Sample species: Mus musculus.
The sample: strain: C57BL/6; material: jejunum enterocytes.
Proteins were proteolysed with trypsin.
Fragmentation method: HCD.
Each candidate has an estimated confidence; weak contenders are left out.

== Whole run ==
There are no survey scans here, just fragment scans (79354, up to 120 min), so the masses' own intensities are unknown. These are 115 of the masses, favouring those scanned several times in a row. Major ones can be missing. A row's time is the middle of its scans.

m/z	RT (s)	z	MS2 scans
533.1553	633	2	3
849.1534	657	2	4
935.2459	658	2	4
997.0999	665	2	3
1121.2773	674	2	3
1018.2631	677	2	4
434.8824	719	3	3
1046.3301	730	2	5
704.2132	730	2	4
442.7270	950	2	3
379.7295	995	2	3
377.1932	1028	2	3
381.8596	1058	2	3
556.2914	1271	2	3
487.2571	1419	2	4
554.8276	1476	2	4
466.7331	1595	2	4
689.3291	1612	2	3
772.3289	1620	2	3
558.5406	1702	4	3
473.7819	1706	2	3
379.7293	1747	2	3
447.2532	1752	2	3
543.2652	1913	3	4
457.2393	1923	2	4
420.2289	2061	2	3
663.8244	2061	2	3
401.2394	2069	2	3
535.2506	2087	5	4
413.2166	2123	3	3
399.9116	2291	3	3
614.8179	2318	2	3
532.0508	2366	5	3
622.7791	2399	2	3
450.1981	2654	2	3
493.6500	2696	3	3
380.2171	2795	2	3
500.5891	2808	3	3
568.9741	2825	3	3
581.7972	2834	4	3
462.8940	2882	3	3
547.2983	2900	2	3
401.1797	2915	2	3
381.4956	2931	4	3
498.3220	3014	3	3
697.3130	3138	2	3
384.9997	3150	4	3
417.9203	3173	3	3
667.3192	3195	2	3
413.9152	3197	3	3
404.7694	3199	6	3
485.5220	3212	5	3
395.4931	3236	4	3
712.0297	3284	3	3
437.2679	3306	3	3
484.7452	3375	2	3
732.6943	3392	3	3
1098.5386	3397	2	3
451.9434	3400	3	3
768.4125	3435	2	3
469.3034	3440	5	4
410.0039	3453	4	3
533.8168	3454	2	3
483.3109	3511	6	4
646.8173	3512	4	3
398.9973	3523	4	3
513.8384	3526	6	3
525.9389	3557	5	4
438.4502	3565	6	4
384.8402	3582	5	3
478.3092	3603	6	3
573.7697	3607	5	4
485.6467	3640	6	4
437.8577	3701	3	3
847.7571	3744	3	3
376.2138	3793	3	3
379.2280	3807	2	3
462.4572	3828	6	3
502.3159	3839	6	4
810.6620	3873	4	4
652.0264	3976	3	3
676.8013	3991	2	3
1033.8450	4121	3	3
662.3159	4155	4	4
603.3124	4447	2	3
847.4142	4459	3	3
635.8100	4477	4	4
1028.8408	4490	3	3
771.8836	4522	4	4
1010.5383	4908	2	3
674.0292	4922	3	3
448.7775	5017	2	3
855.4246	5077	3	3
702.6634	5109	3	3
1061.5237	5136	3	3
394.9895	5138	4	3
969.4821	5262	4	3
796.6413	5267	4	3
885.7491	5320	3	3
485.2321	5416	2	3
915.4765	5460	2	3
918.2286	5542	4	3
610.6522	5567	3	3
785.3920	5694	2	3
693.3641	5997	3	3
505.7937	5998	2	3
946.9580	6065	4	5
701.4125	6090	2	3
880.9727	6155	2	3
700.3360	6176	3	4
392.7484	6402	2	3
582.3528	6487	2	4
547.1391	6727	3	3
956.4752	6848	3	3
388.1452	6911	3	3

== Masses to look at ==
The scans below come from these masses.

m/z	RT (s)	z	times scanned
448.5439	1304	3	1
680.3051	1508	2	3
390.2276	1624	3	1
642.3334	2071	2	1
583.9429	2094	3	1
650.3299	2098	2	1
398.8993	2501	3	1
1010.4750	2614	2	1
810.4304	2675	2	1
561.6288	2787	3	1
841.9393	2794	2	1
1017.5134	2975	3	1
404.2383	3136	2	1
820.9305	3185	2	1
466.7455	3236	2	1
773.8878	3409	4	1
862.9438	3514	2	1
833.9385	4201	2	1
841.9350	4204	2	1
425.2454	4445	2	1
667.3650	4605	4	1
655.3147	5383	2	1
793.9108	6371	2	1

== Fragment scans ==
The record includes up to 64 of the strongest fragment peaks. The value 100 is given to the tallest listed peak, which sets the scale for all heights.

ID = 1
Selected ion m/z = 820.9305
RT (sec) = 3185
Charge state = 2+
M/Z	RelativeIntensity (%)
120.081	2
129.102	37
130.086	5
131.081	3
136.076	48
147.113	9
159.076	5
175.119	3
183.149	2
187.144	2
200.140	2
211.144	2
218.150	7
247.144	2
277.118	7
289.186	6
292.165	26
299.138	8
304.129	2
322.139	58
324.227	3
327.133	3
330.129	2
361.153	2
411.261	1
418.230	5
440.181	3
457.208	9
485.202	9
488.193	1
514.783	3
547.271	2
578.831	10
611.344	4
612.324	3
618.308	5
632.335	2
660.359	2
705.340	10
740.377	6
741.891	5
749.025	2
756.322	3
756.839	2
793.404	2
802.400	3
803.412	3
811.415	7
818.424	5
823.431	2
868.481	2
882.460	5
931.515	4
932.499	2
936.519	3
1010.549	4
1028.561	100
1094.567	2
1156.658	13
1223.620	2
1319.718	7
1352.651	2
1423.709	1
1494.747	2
Proposed peptide: SAYYKPLLSAEEAAK (0.99)
Ions assigned: 129.102 y1-H2O, 130.086 y1-NH3, 131.081 a2, 136.076 imm(Y), 147.113 y1, 159.076 b2, 183.149 PL-CO internal, 200.140 y2-H2O, 211.144 PL internal, 218.150 y2, 289.186 y3, 292.165 YK internal, 299.138 YY-CO internal, 304.129 b3-H2O, 322.139 b3, 324.227 PLL internal, 327.133 YY internal, 330.129 AEE internal, 411.261 PLLS internal, 418.230 y4, 457.208 a4, 485.202 b4, 514.783 y10++, 547.271 y5, 578.831 y11++, 612.324 b11++, 618.308 y6, 660.359 y12++, 705.340 y7, 741.891 y13++, 818.424 y8, 823.431 b7, 931.515 y9, 936.519 b8, 1010.549 y10-H2O, 1028.561 y10, 1156.658 y11, 1223.620 b11, 1319.718 y12, 1423.709 b13, 1494.747 b14

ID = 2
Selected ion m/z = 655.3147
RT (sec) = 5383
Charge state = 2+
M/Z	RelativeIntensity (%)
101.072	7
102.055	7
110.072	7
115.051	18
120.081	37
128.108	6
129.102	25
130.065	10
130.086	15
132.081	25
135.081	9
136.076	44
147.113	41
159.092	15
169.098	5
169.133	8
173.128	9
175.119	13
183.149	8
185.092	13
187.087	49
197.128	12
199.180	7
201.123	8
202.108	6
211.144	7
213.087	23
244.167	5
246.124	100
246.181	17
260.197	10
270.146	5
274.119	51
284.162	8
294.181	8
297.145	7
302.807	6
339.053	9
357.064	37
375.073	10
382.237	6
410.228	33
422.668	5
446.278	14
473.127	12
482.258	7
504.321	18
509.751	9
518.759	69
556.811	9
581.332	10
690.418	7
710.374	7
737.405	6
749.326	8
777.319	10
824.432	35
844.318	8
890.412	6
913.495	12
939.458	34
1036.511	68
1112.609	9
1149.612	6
Proposed peptide: SWPDSGSFWLK (0.99)
Ions assigned: 120.081 imm(F), 129.102 y1-H2O, 130.086 y1-NH3, 147.113 y1, 159.092 imm(W), 185.092 PD-CO internal, 213.087 PD internal, 246.124 a2, 260.197 y2, 274.119 b2, 446.278 y3, 509.751 y9-H2O++, 518.759 y9++, 737.405 y6, 824.432 y7, 939.458 y8, 1036.511 y9

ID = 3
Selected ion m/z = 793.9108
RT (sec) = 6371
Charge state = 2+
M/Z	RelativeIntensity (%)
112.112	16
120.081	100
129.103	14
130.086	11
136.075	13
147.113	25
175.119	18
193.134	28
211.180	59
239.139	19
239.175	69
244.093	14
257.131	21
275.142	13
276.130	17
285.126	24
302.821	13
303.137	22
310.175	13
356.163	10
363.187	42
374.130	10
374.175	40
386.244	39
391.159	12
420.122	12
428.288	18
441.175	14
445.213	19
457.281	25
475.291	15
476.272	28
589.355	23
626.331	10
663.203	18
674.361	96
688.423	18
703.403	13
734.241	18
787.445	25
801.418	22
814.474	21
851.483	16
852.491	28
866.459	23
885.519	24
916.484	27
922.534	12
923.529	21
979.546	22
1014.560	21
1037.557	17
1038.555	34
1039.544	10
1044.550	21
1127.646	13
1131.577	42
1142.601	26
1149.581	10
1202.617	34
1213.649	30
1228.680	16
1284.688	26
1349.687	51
Proposed peptide: [+42.0106]-M[+15.9949]LAAYLYEVSQLK (0.55)
Ions assigned: 129.103 y1-H2O, 130.086 y1-NH3, 136.075 imm(Y), 147.113 y1, 239.139 b2-CH4SO, 275.142 a2, 285.126 b2-H2O, 303.137 b2, 310.175 b3-CH4SO, 356.163 b3-H2O, 374.175 b3, 445.213 b4, 457.281 y4-H2O, 475.291 y4, 703.403 y6, 866.459 y7, 979.546 y8, 1142.601 y9, 1213.649 y10, 1284.688 y11

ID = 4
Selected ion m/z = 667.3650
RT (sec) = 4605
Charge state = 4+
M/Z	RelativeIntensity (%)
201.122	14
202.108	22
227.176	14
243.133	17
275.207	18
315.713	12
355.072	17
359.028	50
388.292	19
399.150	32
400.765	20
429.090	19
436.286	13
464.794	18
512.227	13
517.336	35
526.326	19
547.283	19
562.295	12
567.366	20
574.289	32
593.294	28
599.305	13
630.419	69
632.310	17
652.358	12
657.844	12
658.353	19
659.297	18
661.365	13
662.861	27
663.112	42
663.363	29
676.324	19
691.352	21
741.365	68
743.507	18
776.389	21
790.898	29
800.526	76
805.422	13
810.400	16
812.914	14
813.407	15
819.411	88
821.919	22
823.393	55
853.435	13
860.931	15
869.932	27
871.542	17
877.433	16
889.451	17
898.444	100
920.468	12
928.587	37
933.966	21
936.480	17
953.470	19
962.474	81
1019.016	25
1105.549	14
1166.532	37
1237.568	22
Proposed peptide: [+42.0106]-IVSRPEELREDDVGTGAGLLEIKK (0.75)
Ions assigned: 227.176 a2, 243.133 EL internal, 275.207 y2, 315.713 y5++, 388.292 y3, 400.765 y7++, 436.286 y8++, 464.794 y9++, 517.336 y4, 599.305 b16+++, 630.419 y5, 662.861 p-H2O++++, 663.112 p-NH3++++, 663.363 p-NH3++++ iso1, 741.365 b12++, 743.507 y6, 790.898 b13++, 800.526 y7, 810.400 b14-H2O++, 819.411 b14++, 853.435 b7, 860.931 b15-H2O++, 869.932 b15++, 898.444 b16++, 928.587 y9, 933.966 b17++, 953.470 b18-H2O++, 962.474 b18++, 1019.016 b19++

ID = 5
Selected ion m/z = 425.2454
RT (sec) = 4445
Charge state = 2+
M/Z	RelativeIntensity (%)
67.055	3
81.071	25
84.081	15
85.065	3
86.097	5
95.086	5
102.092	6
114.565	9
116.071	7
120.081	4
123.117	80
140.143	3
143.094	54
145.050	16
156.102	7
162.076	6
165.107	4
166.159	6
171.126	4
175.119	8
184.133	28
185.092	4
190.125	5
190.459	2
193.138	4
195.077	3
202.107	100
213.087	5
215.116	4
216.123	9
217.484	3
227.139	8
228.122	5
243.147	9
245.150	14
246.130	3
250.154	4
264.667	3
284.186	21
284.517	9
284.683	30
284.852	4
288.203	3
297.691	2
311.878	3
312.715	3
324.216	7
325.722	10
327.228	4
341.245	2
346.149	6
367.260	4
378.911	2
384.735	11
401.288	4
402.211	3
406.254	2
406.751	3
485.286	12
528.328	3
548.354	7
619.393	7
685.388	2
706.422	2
Proposed peptide: [+42.0106]-TSAFILR (0.40)
Ions assigned: 86.097 imm(L/I), 116.071 a1, 120.081 imm(F), 175.119 y1, 213.087 b2-H2O, 288.203 y2, 401.288 y3, 548.354 y4, 619.393 y5, 706.422 y6

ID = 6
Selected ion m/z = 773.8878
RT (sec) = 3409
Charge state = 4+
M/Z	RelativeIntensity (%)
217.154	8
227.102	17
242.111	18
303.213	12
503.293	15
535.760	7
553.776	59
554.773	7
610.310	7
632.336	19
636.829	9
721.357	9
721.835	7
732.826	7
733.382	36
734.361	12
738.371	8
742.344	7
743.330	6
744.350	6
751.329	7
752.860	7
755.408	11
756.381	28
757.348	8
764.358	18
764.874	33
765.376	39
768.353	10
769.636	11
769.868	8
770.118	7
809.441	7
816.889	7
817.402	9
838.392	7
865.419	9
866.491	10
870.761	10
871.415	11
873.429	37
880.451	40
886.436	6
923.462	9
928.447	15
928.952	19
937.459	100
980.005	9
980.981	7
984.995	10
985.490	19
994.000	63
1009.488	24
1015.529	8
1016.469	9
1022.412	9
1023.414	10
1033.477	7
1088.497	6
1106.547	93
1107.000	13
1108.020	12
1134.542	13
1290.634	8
Proposed peptide: [+42.0106]-AQIQHTNQQC[+57.0215]GRPLAQLPEFTEAEKR (0.40)
Ions assigned: 227.102 PE internal, 242.111 b2, 303.213 y2, 503.293 y4, 553.776 y9++, 610.310 y10++, 632.336 y5, 721.357 b6, 733.382 y6, 738.371 b19+++, 769.636 p-NH3++++, 817.402 b7-H2O, 870.761 y22+++, 873.429 b15++, 880.451 y7, 928.447 b16-H2O++, 928.952 b16-NH3++, 937.459 b16++, 984.995 b17-H2O++, 985.490 b17-NH3++, 994.000 b17++, 1009.488 y8, 1106.547 y9

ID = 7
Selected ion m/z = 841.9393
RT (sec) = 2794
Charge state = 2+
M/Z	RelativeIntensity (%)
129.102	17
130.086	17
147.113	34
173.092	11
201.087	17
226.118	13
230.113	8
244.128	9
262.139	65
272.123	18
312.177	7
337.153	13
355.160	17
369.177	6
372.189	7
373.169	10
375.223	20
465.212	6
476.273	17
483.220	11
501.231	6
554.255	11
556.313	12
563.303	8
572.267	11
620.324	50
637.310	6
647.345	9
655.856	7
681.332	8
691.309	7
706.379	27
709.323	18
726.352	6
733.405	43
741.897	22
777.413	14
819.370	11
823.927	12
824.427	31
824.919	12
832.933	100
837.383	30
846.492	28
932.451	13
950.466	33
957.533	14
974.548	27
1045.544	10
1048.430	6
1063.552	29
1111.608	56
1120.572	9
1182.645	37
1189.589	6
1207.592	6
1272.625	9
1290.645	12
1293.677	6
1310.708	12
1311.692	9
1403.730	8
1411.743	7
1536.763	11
Proposed peptide: EAATQAHQILGSTIDK (0.99)
Ions assigned: 129.102 y1-H2O, 130.086 y1-NH3, 147.113 y1, 173.092 a2, 201.087 b2, 230.113 TQ internal, 244.128 a3, 262.139 y2, 272.123 b3, 355.160 b4-H2O, 372.189 AATQ internal, 373.169 b4, 375.223 y3, 476.273 y4, 483.220 b5-H2O, 501.231 b5, 554.255 b6-H2O, 556.313 y10++, 563.303 y5, 572.267 b6, 620.324 y6, 647.345 y12-NH3++, 655.856 y12++, 681.332 a7, 691.309 b7-H2O, 706.379 y13++, 709.323 b7, 733.405 y7, 741.897 y14++, 777.413 y15++, 819.370 b8-H2O, 832.933 p-H2O++, 837.383 b8, 846.492 y8, 932.451 b9-H2O, 950.466 b9, 974.548 y9, 1045.544 b10-H2O, 1063.552 b10, 1111.608 y10, 1120.572 b11, 1182.645 y11, 1189.589 b12-H2O, 1290.645 b13-H2O, 1293.677 y12-NH3, 1310.708 y12, 1403.730 b14-H2O, 1411.743 y13, 1536.763 b15

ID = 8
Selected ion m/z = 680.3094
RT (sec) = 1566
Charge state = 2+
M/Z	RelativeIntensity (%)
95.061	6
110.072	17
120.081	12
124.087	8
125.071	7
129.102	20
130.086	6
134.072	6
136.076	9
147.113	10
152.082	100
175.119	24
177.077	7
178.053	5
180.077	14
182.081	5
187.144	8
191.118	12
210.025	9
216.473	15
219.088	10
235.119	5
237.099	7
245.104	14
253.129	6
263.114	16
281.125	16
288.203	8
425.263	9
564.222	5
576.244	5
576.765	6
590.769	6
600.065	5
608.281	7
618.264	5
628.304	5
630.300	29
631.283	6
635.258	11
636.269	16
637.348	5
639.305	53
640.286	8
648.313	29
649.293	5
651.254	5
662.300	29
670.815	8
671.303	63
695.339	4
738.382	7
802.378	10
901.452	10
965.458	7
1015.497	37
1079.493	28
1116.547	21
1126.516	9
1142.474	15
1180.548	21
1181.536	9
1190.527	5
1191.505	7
Proposed peptide: [+42.0106]-HTNYTM[+15.9949]EHIR (0.40); else [+42.0106]-HTNYTM[+15.9949]EHLR (0.40)
I/L variants: identical fragment masses.
Ions assigned for the leading candidate: 110.072 imm(H), 136.076 imm(Y), 152.082 a1, 175.119 y1, 180.077 b1, 253.129 a2, 263.114 b2-H2O, 281.125 b2, 288.203 y2, 425.263 y3, 590.769 y9++, 648.313 p-CH4SO++, 671.303 p-H2O++, 901.452 y7-CH4SO, 965.458 y7, 1015.497 y8-CH4SO, 1079.493 y8, 1116.547 y9-CH4SO, 1180.548 y9

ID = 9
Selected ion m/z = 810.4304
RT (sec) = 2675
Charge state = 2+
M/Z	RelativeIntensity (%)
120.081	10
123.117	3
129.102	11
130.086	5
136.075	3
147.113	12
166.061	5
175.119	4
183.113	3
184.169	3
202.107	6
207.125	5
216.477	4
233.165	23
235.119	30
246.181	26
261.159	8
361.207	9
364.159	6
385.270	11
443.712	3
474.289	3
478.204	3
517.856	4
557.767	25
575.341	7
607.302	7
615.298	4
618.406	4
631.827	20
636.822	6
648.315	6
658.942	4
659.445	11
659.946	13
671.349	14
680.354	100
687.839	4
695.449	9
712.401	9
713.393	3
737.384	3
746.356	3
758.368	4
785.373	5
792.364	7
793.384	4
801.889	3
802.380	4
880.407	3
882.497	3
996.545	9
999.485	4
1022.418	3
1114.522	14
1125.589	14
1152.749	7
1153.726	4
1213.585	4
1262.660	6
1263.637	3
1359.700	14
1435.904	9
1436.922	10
Proposed peptide: FIPHENGIHTIDVK (0.99)
Ions assigned: 120.081 imm(F), 129.102 y1-H2O, 130.086 y1-NH3, 147.113 y1, 207.125 PH-CO internal, 233.165 a2, 235.119 PH internal, 246.181 y2, 261.159 b2, 361.207 y3, 364.159 PHE internal, 474.289 y4, 478.204 PHEN internal, 575.341 y5, 631.827 y11++, 671.349 y12-H2O++, 680.354 y12++, 687.839 b12++, 712.401 y6, 737.384 b13++, 882.497 y8, 996.545 y9, 1125.589 y10, 1262.660 y11, 1359.700 y12

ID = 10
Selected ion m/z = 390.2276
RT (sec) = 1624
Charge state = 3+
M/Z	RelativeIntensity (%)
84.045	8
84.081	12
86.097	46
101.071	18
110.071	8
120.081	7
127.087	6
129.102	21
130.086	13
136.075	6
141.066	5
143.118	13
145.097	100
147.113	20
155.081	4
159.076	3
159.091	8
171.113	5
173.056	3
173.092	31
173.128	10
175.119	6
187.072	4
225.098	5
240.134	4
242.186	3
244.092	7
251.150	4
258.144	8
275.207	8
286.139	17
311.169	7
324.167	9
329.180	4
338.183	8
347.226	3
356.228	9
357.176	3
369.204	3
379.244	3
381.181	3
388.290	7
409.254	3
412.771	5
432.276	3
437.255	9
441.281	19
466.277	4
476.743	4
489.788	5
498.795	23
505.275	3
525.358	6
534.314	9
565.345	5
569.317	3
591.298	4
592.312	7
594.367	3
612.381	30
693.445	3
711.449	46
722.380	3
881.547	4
Proposed peptide: TADGIVSHLKK (0.99)
Ions assigned: 84.081 imm(K-NH3), 86.097 imm(L/I), 110.071 imm(H), 129.102 y1-H2O, 130.086 y1-NH3, 143.118 GI-CO internal, 145.097 a2, 147.113 y1, 155.081 b2-H2O, 159.076 AD-CO internal, 171.113 GI internal, 173.056 DG internal, 173.092 b2, 187.072 AD internal, 225.098 SH internal, 242.186 LK internal, 244.092 ADG internal, 251.150 HL internal, 275.207 y2, 286.139 DGI internal, 324.167 VSH internal, 338.183 SHL internal, 347.226 y6-H2O++, 356.228 y6++, 357.176 ADGI internal, 379.244 HLK internal, 388.290 y3, 412.771 y7++, 432.276 y8-H2O++, 441.281 y8++, 466.277 SHLK internal, 489.788 y9-H2O++, 498.795 y9++, 534.314 y10++, 594.367 y5-H2O, 612.381 y5, 693.445 y6-H2O, 711.449 y6, 881.547 y8

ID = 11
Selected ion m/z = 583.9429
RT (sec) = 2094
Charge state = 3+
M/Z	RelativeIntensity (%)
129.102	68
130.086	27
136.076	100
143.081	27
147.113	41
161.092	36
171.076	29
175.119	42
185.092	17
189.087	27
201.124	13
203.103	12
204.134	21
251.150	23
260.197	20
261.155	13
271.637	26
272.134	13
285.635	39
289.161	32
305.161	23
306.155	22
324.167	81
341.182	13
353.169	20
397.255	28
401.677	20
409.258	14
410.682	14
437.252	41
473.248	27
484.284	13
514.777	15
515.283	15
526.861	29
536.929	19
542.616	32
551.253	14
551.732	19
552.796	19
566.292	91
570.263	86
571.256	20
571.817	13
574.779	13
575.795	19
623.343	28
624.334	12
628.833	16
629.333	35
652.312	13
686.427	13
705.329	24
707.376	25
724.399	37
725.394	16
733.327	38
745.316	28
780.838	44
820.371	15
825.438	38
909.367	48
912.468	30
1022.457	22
Proposed peptide: TRDM[+57.0215]GGYSTTTDFIK (0.45); else TRD[+57.0215]MGGYSTTTDFIK (0.10); else [+57.0215]-TRDMGGYSTTTDFIK (0.10)
Positional isomers that this scan does not fully resolve.
Ions assigned for the leading candidate: 129.102 y1-H2O, 130.086 y1-NH3, 136.076 imm(Y), 147.113 y1, 204.134 y3++, 260.197 y2, 623.343 y5, 724.399 y6, 825.438 y7, 912.468 y8

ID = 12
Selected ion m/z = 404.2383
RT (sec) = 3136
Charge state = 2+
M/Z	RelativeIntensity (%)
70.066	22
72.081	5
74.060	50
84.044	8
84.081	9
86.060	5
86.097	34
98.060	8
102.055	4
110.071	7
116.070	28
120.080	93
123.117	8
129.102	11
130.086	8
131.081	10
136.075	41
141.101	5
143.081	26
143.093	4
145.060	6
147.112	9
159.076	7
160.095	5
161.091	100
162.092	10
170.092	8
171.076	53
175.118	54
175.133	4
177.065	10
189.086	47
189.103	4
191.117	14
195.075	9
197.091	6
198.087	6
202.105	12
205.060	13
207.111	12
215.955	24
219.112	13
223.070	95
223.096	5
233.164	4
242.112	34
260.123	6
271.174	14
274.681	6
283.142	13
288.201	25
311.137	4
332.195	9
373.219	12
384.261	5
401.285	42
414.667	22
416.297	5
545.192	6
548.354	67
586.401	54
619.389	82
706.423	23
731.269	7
Proposed peptide: TSAFILR (0.99)
Ions assigned: 74.060 a1, 86.097 imm(L/I), 120.080 imm(F), 131.081 SA-CO internal, 159.076 SA internal, 161.091 a2, 171.076 b2-H2O, 175.118 y1, 189.086 b2, 191.117 AF-CO internal, 219.112 AF internal, 242.112 b3-H2O, 260.123 b3, 271.174 y2-NH3, 274.681 y4++, 288.201 y2, 332.195 AFI internal, 384.261 y3-NH3, 401.285 y3, 548.354 y4, 619.389 y5, 706.423 y6

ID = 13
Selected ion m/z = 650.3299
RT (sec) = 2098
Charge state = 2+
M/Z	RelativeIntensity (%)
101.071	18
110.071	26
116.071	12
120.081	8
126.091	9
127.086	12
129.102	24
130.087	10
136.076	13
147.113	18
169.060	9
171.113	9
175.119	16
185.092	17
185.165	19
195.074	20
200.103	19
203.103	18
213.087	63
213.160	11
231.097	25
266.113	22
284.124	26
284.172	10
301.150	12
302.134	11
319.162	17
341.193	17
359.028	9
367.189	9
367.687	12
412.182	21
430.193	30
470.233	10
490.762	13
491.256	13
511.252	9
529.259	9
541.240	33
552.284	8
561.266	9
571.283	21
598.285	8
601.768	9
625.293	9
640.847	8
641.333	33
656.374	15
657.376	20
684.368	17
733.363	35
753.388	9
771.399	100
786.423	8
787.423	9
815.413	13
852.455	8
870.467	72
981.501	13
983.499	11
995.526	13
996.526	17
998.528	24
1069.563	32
Proposed peptide: [+42.0106]-TSAQVSLTEGHK (0.85)
Ions assigned: 101.071 imm(Q), 110.071 imm(H), 116.071 a1, 129.102 y1-H2O, 130.087 y1-NH3, 147.113 y1, 200.103 AQ internal, 203.103 a2, 213.087 b2-H2O, 231.097 b2, 284.124 b3-H2O, 284.172 y2, 302.134 b3, 341.193 y3, 412.182 b4-H2O, 430.193 b4, 470.233 y4, 490.762 y9-H2O++, 491.256 y9-NH3++, 511.252 b5-H2O, 529.259 b5, 571.283 y5, 598.285 b6-H2O, 684.368 y6, 753.388 y7-H2O, 771.399 y7, 852.455 y8-H2O, 870.467 y8, 981.501 y9-NH3, 998.528 y9, 1069.563 y10

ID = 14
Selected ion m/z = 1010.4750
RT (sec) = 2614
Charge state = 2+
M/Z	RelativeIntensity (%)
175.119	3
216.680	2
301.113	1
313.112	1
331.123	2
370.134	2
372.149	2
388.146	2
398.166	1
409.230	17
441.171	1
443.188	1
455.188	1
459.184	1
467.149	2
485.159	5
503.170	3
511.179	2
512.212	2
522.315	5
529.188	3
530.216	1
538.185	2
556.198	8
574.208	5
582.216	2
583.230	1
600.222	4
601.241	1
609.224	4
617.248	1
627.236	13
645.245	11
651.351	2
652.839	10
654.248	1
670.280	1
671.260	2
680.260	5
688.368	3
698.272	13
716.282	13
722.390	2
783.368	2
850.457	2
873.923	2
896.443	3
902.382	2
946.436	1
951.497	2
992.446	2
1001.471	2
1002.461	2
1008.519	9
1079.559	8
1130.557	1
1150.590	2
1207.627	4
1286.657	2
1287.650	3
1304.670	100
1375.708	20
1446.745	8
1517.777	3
Proposed peptide: DGTGGDAAAPGAAGTQAELPHR (0.99)
Ions assigned: 175.119 y1, 301.113 GGDA internal, 313.112 b4-H2O, 331.123 b4, 370.134 b5-H2O, 388.146 b5, 409.230 y3, 485.159 b6-H2O, 503.170 b6, 522.315 y4, 556.198 b7-H2O, 574.208 b7, 617.248 a8, 627.236 b8-H2O, 645.245 b8, 651.351 y5, 652.839 y13++, 698.272 b9-H2O, 716.282 b9, 722.390 y6, 850.457 y7, 873.923 y19++, 951.497 y8, 1001.471 p-H2O++, 1008.519 y9, 1079.559 y10, 1150.590 y11, 1207.627 y12, 1286.657 y13-H2O, 1287.650 y13-NH3, 1304.670 y13, 1375.708 y14, 1446.745 y15, 1517.777 y16

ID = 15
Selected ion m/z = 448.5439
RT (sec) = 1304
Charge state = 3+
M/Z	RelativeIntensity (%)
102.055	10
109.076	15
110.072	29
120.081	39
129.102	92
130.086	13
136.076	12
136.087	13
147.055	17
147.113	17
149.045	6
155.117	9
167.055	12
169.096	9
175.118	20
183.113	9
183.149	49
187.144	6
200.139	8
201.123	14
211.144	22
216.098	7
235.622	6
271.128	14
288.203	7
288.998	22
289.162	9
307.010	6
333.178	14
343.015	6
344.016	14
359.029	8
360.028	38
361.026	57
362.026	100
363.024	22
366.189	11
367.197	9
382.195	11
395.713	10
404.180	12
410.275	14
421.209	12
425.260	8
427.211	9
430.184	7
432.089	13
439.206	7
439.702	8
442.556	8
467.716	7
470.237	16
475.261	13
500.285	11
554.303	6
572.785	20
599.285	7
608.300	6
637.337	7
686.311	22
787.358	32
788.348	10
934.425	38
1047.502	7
Proposed peptide: unknown

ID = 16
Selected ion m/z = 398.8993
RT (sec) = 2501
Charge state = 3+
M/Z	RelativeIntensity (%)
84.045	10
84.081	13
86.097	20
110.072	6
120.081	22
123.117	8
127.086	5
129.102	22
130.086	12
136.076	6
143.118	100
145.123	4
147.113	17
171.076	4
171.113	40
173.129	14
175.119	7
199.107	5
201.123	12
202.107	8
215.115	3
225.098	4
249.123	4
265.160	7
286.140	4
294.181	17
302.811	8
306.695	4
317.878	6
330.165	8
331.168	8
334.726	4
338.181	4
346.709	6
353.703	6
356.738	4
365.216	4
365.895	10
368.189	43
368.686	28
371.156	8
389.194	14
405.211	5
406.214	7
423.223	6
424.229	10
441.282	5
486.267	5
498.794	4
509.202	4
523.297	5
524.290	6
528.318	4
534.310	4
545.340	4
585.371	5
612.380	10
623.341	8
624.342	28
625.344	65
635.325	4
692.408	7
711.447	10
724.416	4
Relative to scan 10, this peptide measures about 26.02 Da heavier. The peaks in common include that scan's y1, y5, y6, y8++, y9++ and y10++. Shifted by that mass: that scan's b2 to 199.107.
Proposed peptide: [+26.0157]-TADGIVSHLKK (0.70)
Ions assigned: 84.081 imm(K-NH3), 86.097 imm(L/I), 110.072 imm(H), 129.102 y1-H2O, 130.086 y1-NH3, 147.113 y1, 171.113 a2, 199.107 b2, 286.140 a3, 306.695 y5++, 371.156 b4, 441.282 y8++, 498.794 y9++, 534.310 y10++, 612.380 y5, 711.447 y6

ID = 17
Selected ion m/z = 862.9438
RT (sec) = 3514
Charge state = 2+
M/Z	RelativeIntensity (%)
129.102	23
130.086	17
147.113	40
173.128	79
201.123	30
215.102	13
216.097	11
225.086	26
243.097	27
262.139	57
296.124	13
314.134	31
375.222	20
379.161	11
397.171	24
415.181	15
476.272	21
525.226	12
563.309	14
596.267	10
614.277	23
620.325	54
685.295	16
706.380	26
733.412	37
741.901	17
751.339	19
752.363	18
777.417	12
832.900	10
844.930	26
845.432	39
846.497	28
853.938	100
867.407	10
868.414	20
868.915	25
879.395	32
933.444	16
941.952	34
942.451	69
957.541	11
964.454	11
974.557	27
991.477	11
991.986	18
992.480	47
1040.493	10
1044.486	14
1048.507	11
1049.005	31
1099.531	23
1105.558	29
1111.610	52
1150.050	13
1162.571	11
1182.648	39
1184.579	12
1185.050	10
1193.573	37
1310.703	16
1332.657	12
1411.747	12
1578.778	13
Proposed peptide: [+42.0106]-EAATQAHQILGSTIDK (0.45)
Ions assigned: 129.102 y1-H2O, 130.086 y1-NH3, 147.113 y1, 215.102 a2, 225.086 b2-H2O, 243.097 b2, 262.139 y2, 296.124 b3-H2O, 314.134 b3, 375.222 y3, 397.171 b4-H2O, 415.181 b4, 476.272 y4, 525.226 b5-H2O, 563.309 y5, 596.267 b6-H2O, 614.277 b6, 620.325 y6, 706.380 y13++, 733.412 y7, 741.901 y14++, 751.339 b7, 777.417 y15++, 846.497 y8, 853.938 p-H2O++, 879.395 b8, 974.557 y9, 992.480 b9, 1105.558 b10, 1111.610 y10, 1162.571 b11, 1182.648 y11, 1310.703 y12, 1332.657 b13-H2O, 1411.747 y13, 1578.778 b15

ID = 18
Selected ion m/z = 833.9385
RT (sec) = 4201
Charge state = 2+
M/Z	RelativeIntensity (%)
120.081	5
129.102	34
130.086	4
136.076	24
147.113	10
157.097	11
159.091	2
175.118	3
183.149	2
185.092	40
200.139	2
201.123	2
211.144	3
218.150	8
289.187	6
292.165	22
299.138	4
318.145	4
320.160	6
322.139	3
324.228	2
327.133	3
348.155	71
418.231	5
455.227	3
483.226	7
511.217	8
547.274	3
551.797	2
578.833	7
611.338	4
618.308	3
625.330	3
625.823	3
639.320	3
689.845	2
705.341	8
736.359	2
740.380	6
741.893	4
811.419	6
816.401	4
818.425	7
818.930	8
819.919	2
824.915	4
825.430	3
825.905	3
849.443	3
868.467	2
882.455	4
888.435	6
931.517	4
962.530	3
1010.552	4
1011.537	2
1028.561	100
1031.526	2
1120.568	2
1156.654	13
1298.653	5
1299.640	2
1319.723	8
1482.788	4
Against scan 1, the neutral mass is about 26.02 Da heavier. Shared peaks include that scan's y7, y8, y9, y10, y11, y11++, y12 and y13++. Shifted by that mass: scan 1's b2 to 185.092, b3 to 348.155, b4 to 511.217, b7 to 849.443, b8 to 962.530.
Proposed peptide: [+26.0157]-SAYYKPLLSAEEAAK (0.85)
Ions assigned: 129.102 y1-H2O, 130.086 y1-NH3, 136.076 imm(Y), 147.113 y1, 157.097 a2, 183.149 PL-CO internal, 185.092 b2, 200.139 y2-H2O, 201.123 y2-NH3, 211.144 PL internal, 218.150 y2, 289.187 y3, 292.165 YK internal, 299.138 YY-CO internal, 320.160 a3, 324.228 PLL internal, 327.133 YY internal, 348.155 b3, 418.231 y4, 455.227 YYK internal, 483.226 a4, 511.217 b4, 547.274 y5, 551.797 b10-H2O++, 578.833 y11++, 611.338 PLLSAE internal, 618.308 y6, 625.330 b11++, 639.320 b5, 689.845 b12++, 705.341 y7, 736.359 b6, 741.893 y13++, 818.425 y8, 825.430 p-NH3++, 849.443 b7, 931.517 y9, 962.530 b8, 1010.552 y10-H2O, 1011.537 y10-NH3, 1028.561 y10, 1156.654 y11, 1319.723 y12, 1482.788 y13

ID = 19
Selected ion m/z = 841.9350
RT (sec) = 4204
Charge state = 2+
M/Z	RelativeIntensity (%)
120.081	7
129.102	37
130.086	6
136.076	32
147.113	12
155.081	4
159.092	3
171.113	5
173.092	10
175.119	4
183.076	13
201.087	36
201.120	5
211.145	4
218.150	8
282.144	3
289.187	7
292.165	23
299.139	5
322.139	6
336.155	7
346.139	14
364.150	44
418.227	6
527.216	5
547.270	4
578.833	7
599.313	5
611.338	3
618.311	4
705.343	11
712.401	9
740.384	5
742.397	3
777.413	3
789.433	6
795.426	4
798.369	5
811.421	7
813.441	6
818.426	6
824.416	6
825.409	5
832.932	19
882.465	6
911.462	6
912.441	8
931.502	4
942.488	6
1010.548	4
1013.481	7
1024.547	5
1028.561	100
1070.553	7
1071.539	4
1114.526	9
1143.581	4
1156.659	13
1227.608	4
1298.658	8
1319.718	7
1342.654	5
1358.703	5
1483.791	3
Against scan 1, the neutral mass is about 42.01 Da heavier. The peaks in common include that scan's y6, y7, y8, y9, y10, y11, y11++ and y12. Moved by the same mass: that scan's b2 to 201.087, b3 to 364.150, b4 to 527.216.
Proposed peptide: [+42.0106]-SAYYKPLLSAEEAAK (0.90)
Ions assigned: 129.102 y1-H2O, 130.086 y1-NH3, 136.076 imm(Y), 147.113 y1, 173.092 a2, 183.076 b2-H2O, 201.087 b2, 211.145 PL internal, 218.150 y2, 289.187 y3, 292.165 YK internal, 336.155 a3, 346.139 b3-H2O, 364.150 b3, 418.227 y4, 527.216 b4, 547.270 y5, 578.833 y11++, 611.338 PLLSAE internal, 618.311 y6, 705.343 y7, 777.413 y14++, 818.426 y8, 832.932 p-H2O++, 931.502 y9, 1010.548 y10-H2O, 1028.561 y10, 1156.659 y11, 1319.718 y12

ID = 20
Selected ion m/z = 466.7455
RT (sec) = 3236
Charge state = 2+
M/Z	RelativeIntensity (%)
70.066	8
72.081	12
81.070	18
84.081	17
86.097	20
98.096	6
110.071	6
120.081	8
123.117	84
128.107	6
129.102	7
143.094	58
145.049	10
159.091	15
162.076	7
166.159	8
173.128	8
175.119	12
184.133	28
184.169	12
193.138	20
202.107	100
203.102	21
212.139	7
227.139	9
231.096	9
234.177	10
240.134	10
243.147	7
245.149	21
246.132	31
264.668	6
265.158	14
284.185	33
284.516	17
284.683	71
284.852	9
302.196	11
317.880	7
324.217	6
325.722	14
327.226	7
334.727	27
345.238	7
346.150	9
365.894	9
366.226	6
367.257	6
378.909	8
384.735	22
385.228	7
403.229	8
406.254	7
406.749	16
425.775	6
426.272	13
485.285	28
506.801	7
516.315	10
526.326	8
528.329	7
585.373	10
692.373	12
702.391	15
Proposed peptide: TEWLVER (0.90)
Ions assigned: 72.081 imm(V), 86.097 imm(L/I), 159.091 imm(W), 175.119 y1, 203.102 a2, 231.096 b2, 403.229 y3, 516.315 y4, 702.391 y5

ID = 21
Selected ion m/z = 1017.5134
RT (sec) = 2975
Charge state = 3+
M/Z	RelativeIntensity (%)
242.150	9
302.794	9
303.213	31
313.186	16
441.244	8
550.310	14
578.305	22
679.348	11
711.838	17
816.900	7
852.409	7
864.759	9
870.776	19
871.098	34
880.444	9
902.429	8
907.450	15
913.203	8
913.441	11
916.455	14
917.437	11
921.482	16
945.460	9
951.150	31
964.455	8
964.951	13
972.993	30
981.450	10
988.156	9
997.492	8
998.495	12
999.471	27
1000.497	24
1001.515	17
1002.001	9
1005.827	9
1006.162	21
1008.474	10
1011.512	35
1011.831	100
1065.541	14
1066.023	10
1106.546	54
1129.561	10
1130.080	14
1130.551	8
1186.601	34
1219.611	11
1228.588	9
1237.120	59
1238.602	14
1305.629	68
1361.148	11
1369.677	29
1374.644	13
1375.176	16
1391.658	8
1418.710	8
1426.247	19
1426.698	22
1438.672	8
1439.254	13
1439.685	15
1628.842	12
Proposed peptide: AQIQHTNQQC[+57.0215]GRPLAQLPEFTEAEKR (0.99)
Ions assigned: 242.150 QI internal, 303.213 y2, 313.186 b3, 441.244 b4, 550.310 a5, 578.305 b5, 679.348 b6, 711.838 b12++, 816.900 b14++, 852.409 b15++, 880.444 y7, 907.450 b16-H2O++, 916.455 b16++, 921.482 y16++, 972.993 b17++, 1001.515 y17++, 1011.512 p-H2O+++, 1011.831 p-NH3+++, 1065.541 y18++, 1106.546 y9, 1129.561 y19++, 1186.601 y20++, 1219.611 y10, 1228.588 y21-NH3++, 1237.120 y21++, 1305.629 y22++, 1361.148 y23-NH3++, 1369.677 y23++, 1374.644 b24++, 1418.710 y12, 1628.842 y14

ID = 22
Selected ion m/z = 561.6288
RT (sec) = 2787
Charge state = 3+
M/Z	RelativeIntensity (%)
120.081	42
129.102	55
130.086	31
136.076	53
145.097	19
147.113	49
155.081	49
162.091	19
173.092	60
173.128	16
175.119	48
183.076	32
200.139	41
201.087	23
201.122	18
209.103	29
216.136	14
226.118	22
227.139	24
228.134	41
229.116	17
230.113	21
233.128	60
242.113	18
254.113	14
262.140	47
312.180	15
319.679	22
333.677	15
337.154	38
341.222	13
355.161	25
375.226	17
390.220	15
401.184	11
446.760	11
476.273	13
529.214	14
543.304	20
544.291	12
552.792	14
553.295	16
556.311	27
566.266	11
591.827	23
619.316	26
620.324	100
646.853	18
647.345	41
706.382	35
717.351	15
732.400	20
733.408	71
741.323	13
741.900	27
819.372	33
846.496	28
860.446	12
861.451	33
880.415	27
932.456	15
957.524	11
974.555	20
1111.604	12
Same neutral mass as scan 7, in a different charge state and at about the same time. The peaks in common include scan 7's y6, y7, y8, y9, y10, y10++, y13++ and y14++.
Proposed peptide: EAATQAHQILGSTIDK (0.99)
Ions assigned: 129.102 y1-H2O, 130.086 y1-NH3, 147.113 y1, 173.092 a2, 183.076 b2-H2O, 201.087 b2, 209.103 AH internal, 230.113 TQ internal, 254.113 b3-H2O, 262.140 y2, 375.226 y3, 476.273 y4, 556.311 y10++, 591.827 y11++, 620.324 y6, 646.853 y12-H2O++, 647.345 y12-NH3++, 706.382 y13++, 733.408 y7, 741.900 y14++, 819.372 b8-H2O, 846.496 y8, 932.456 b9-H2O, 957.524 y9-NH3, 974.555 y9, 1111.604 y10

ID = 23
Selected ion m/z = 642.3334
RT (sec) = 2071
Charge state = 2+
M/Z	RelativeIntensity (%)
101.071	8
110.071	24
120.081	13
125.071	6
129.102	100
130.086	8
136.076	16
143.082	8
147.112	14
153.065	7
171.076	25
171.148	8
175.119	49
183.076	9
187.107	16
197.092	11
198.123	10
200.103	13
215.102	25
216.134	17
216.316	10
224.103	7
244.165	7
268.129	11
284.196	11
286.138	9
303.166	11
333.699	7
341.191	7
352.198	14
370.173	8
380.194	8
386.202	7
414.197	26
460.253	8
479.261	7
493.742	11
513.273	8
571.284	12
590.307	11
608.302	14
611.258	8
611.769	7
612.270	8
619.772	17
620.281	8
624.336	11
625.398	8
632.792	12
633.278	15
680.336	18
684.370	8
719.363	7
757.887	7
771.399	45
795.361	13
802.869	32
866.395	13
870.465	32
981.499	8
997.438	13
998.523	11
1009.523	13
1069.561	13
Relative to scan 13, this peptide measures about 15.99 Da lighter. Shared peaks include that scan's y1, y3, y5, y6, y7, y8, y9 and y10. Moved by the same mass: scan 13's b2 to 215.102, b3 to 286.138, b4 to 414.197.
Proposed peptide: [+26.0157]-TSAQVSLTEGHK (0.85)
Ions assigned: 101.071 imm(Q), 110.071 imm(H), 129.102 y1-H2O, 130.086 y1-NH3, 147.112 y1, 187.107 a2, 197.092 b2-H2O, 215.102 b2, 268.129 b3-H2O, 286.138 b3, 341.191 y3, 386.202 y7++, 414.197 b4, 571.284 y5, 684.370 y6, 771.399 y7, 870.465 y8, 981.499 y9-NH3, 998.523 y9, 1069.561 y10

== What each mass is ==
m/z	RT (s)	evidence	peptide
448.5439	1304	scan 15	unlabelled
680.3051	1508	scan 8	[+42.0106]-HTNYTM[+15.9949]EHIR (I or L uncertain)
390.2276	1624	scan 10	TADGIVSHLKK
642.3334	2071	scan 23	[+26.0157]-TSAQVSLTEGHK
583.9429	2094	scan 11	TRDM[+57.0215]GGYSTTTDFIK (only a guess)
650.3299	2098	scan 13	[+42.0106]-TSAQVSLTEGHK
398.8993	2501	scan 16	[+26.0157]-TADGIVSHLKK (uncertain)
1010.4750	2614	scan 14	DGTGGDAAAPGAAGTQAELPHR
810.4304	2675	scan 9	FIPHENGIHTIDVK
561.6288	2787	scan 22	EAATQAHQILGSTIDK
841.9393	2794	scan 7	EAATQAHQILGSTIDK
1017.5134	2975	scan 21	AQIQHTNQQC[+57.0215]GRPLAQLPEFTEAEKR
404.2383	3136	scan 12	TSAFILR
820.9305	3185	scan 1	SAYYKPLLSAEEAAK
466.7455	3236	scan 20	TEWLVER
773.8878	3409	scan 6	[+42.0106]-AQIQHTNQQC[+57.0215]GRPLAQLPEFTEAEKR (only a guess)
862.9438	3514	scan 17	[+42.0106]-EAATQAHQILGSTIDK (only a guess)
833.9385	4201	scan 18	[+26.0157]-SAYYKPLLSAEEAAK
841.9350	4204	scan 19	[+42.0106]-SAYYKPLLSAEEAAK
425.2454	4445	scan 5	[+42.0106]-TSAFILR (only a guess)
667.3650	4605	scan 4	[+42.0106]-IVSRPEELREDDVGTGAGLLEIKK (uncertain)
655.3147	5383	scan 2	SWPDSGSFWLK
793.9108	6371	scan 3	[+42.0106]-M[+15.9949]LAAYLYEVSQLK (uncertain)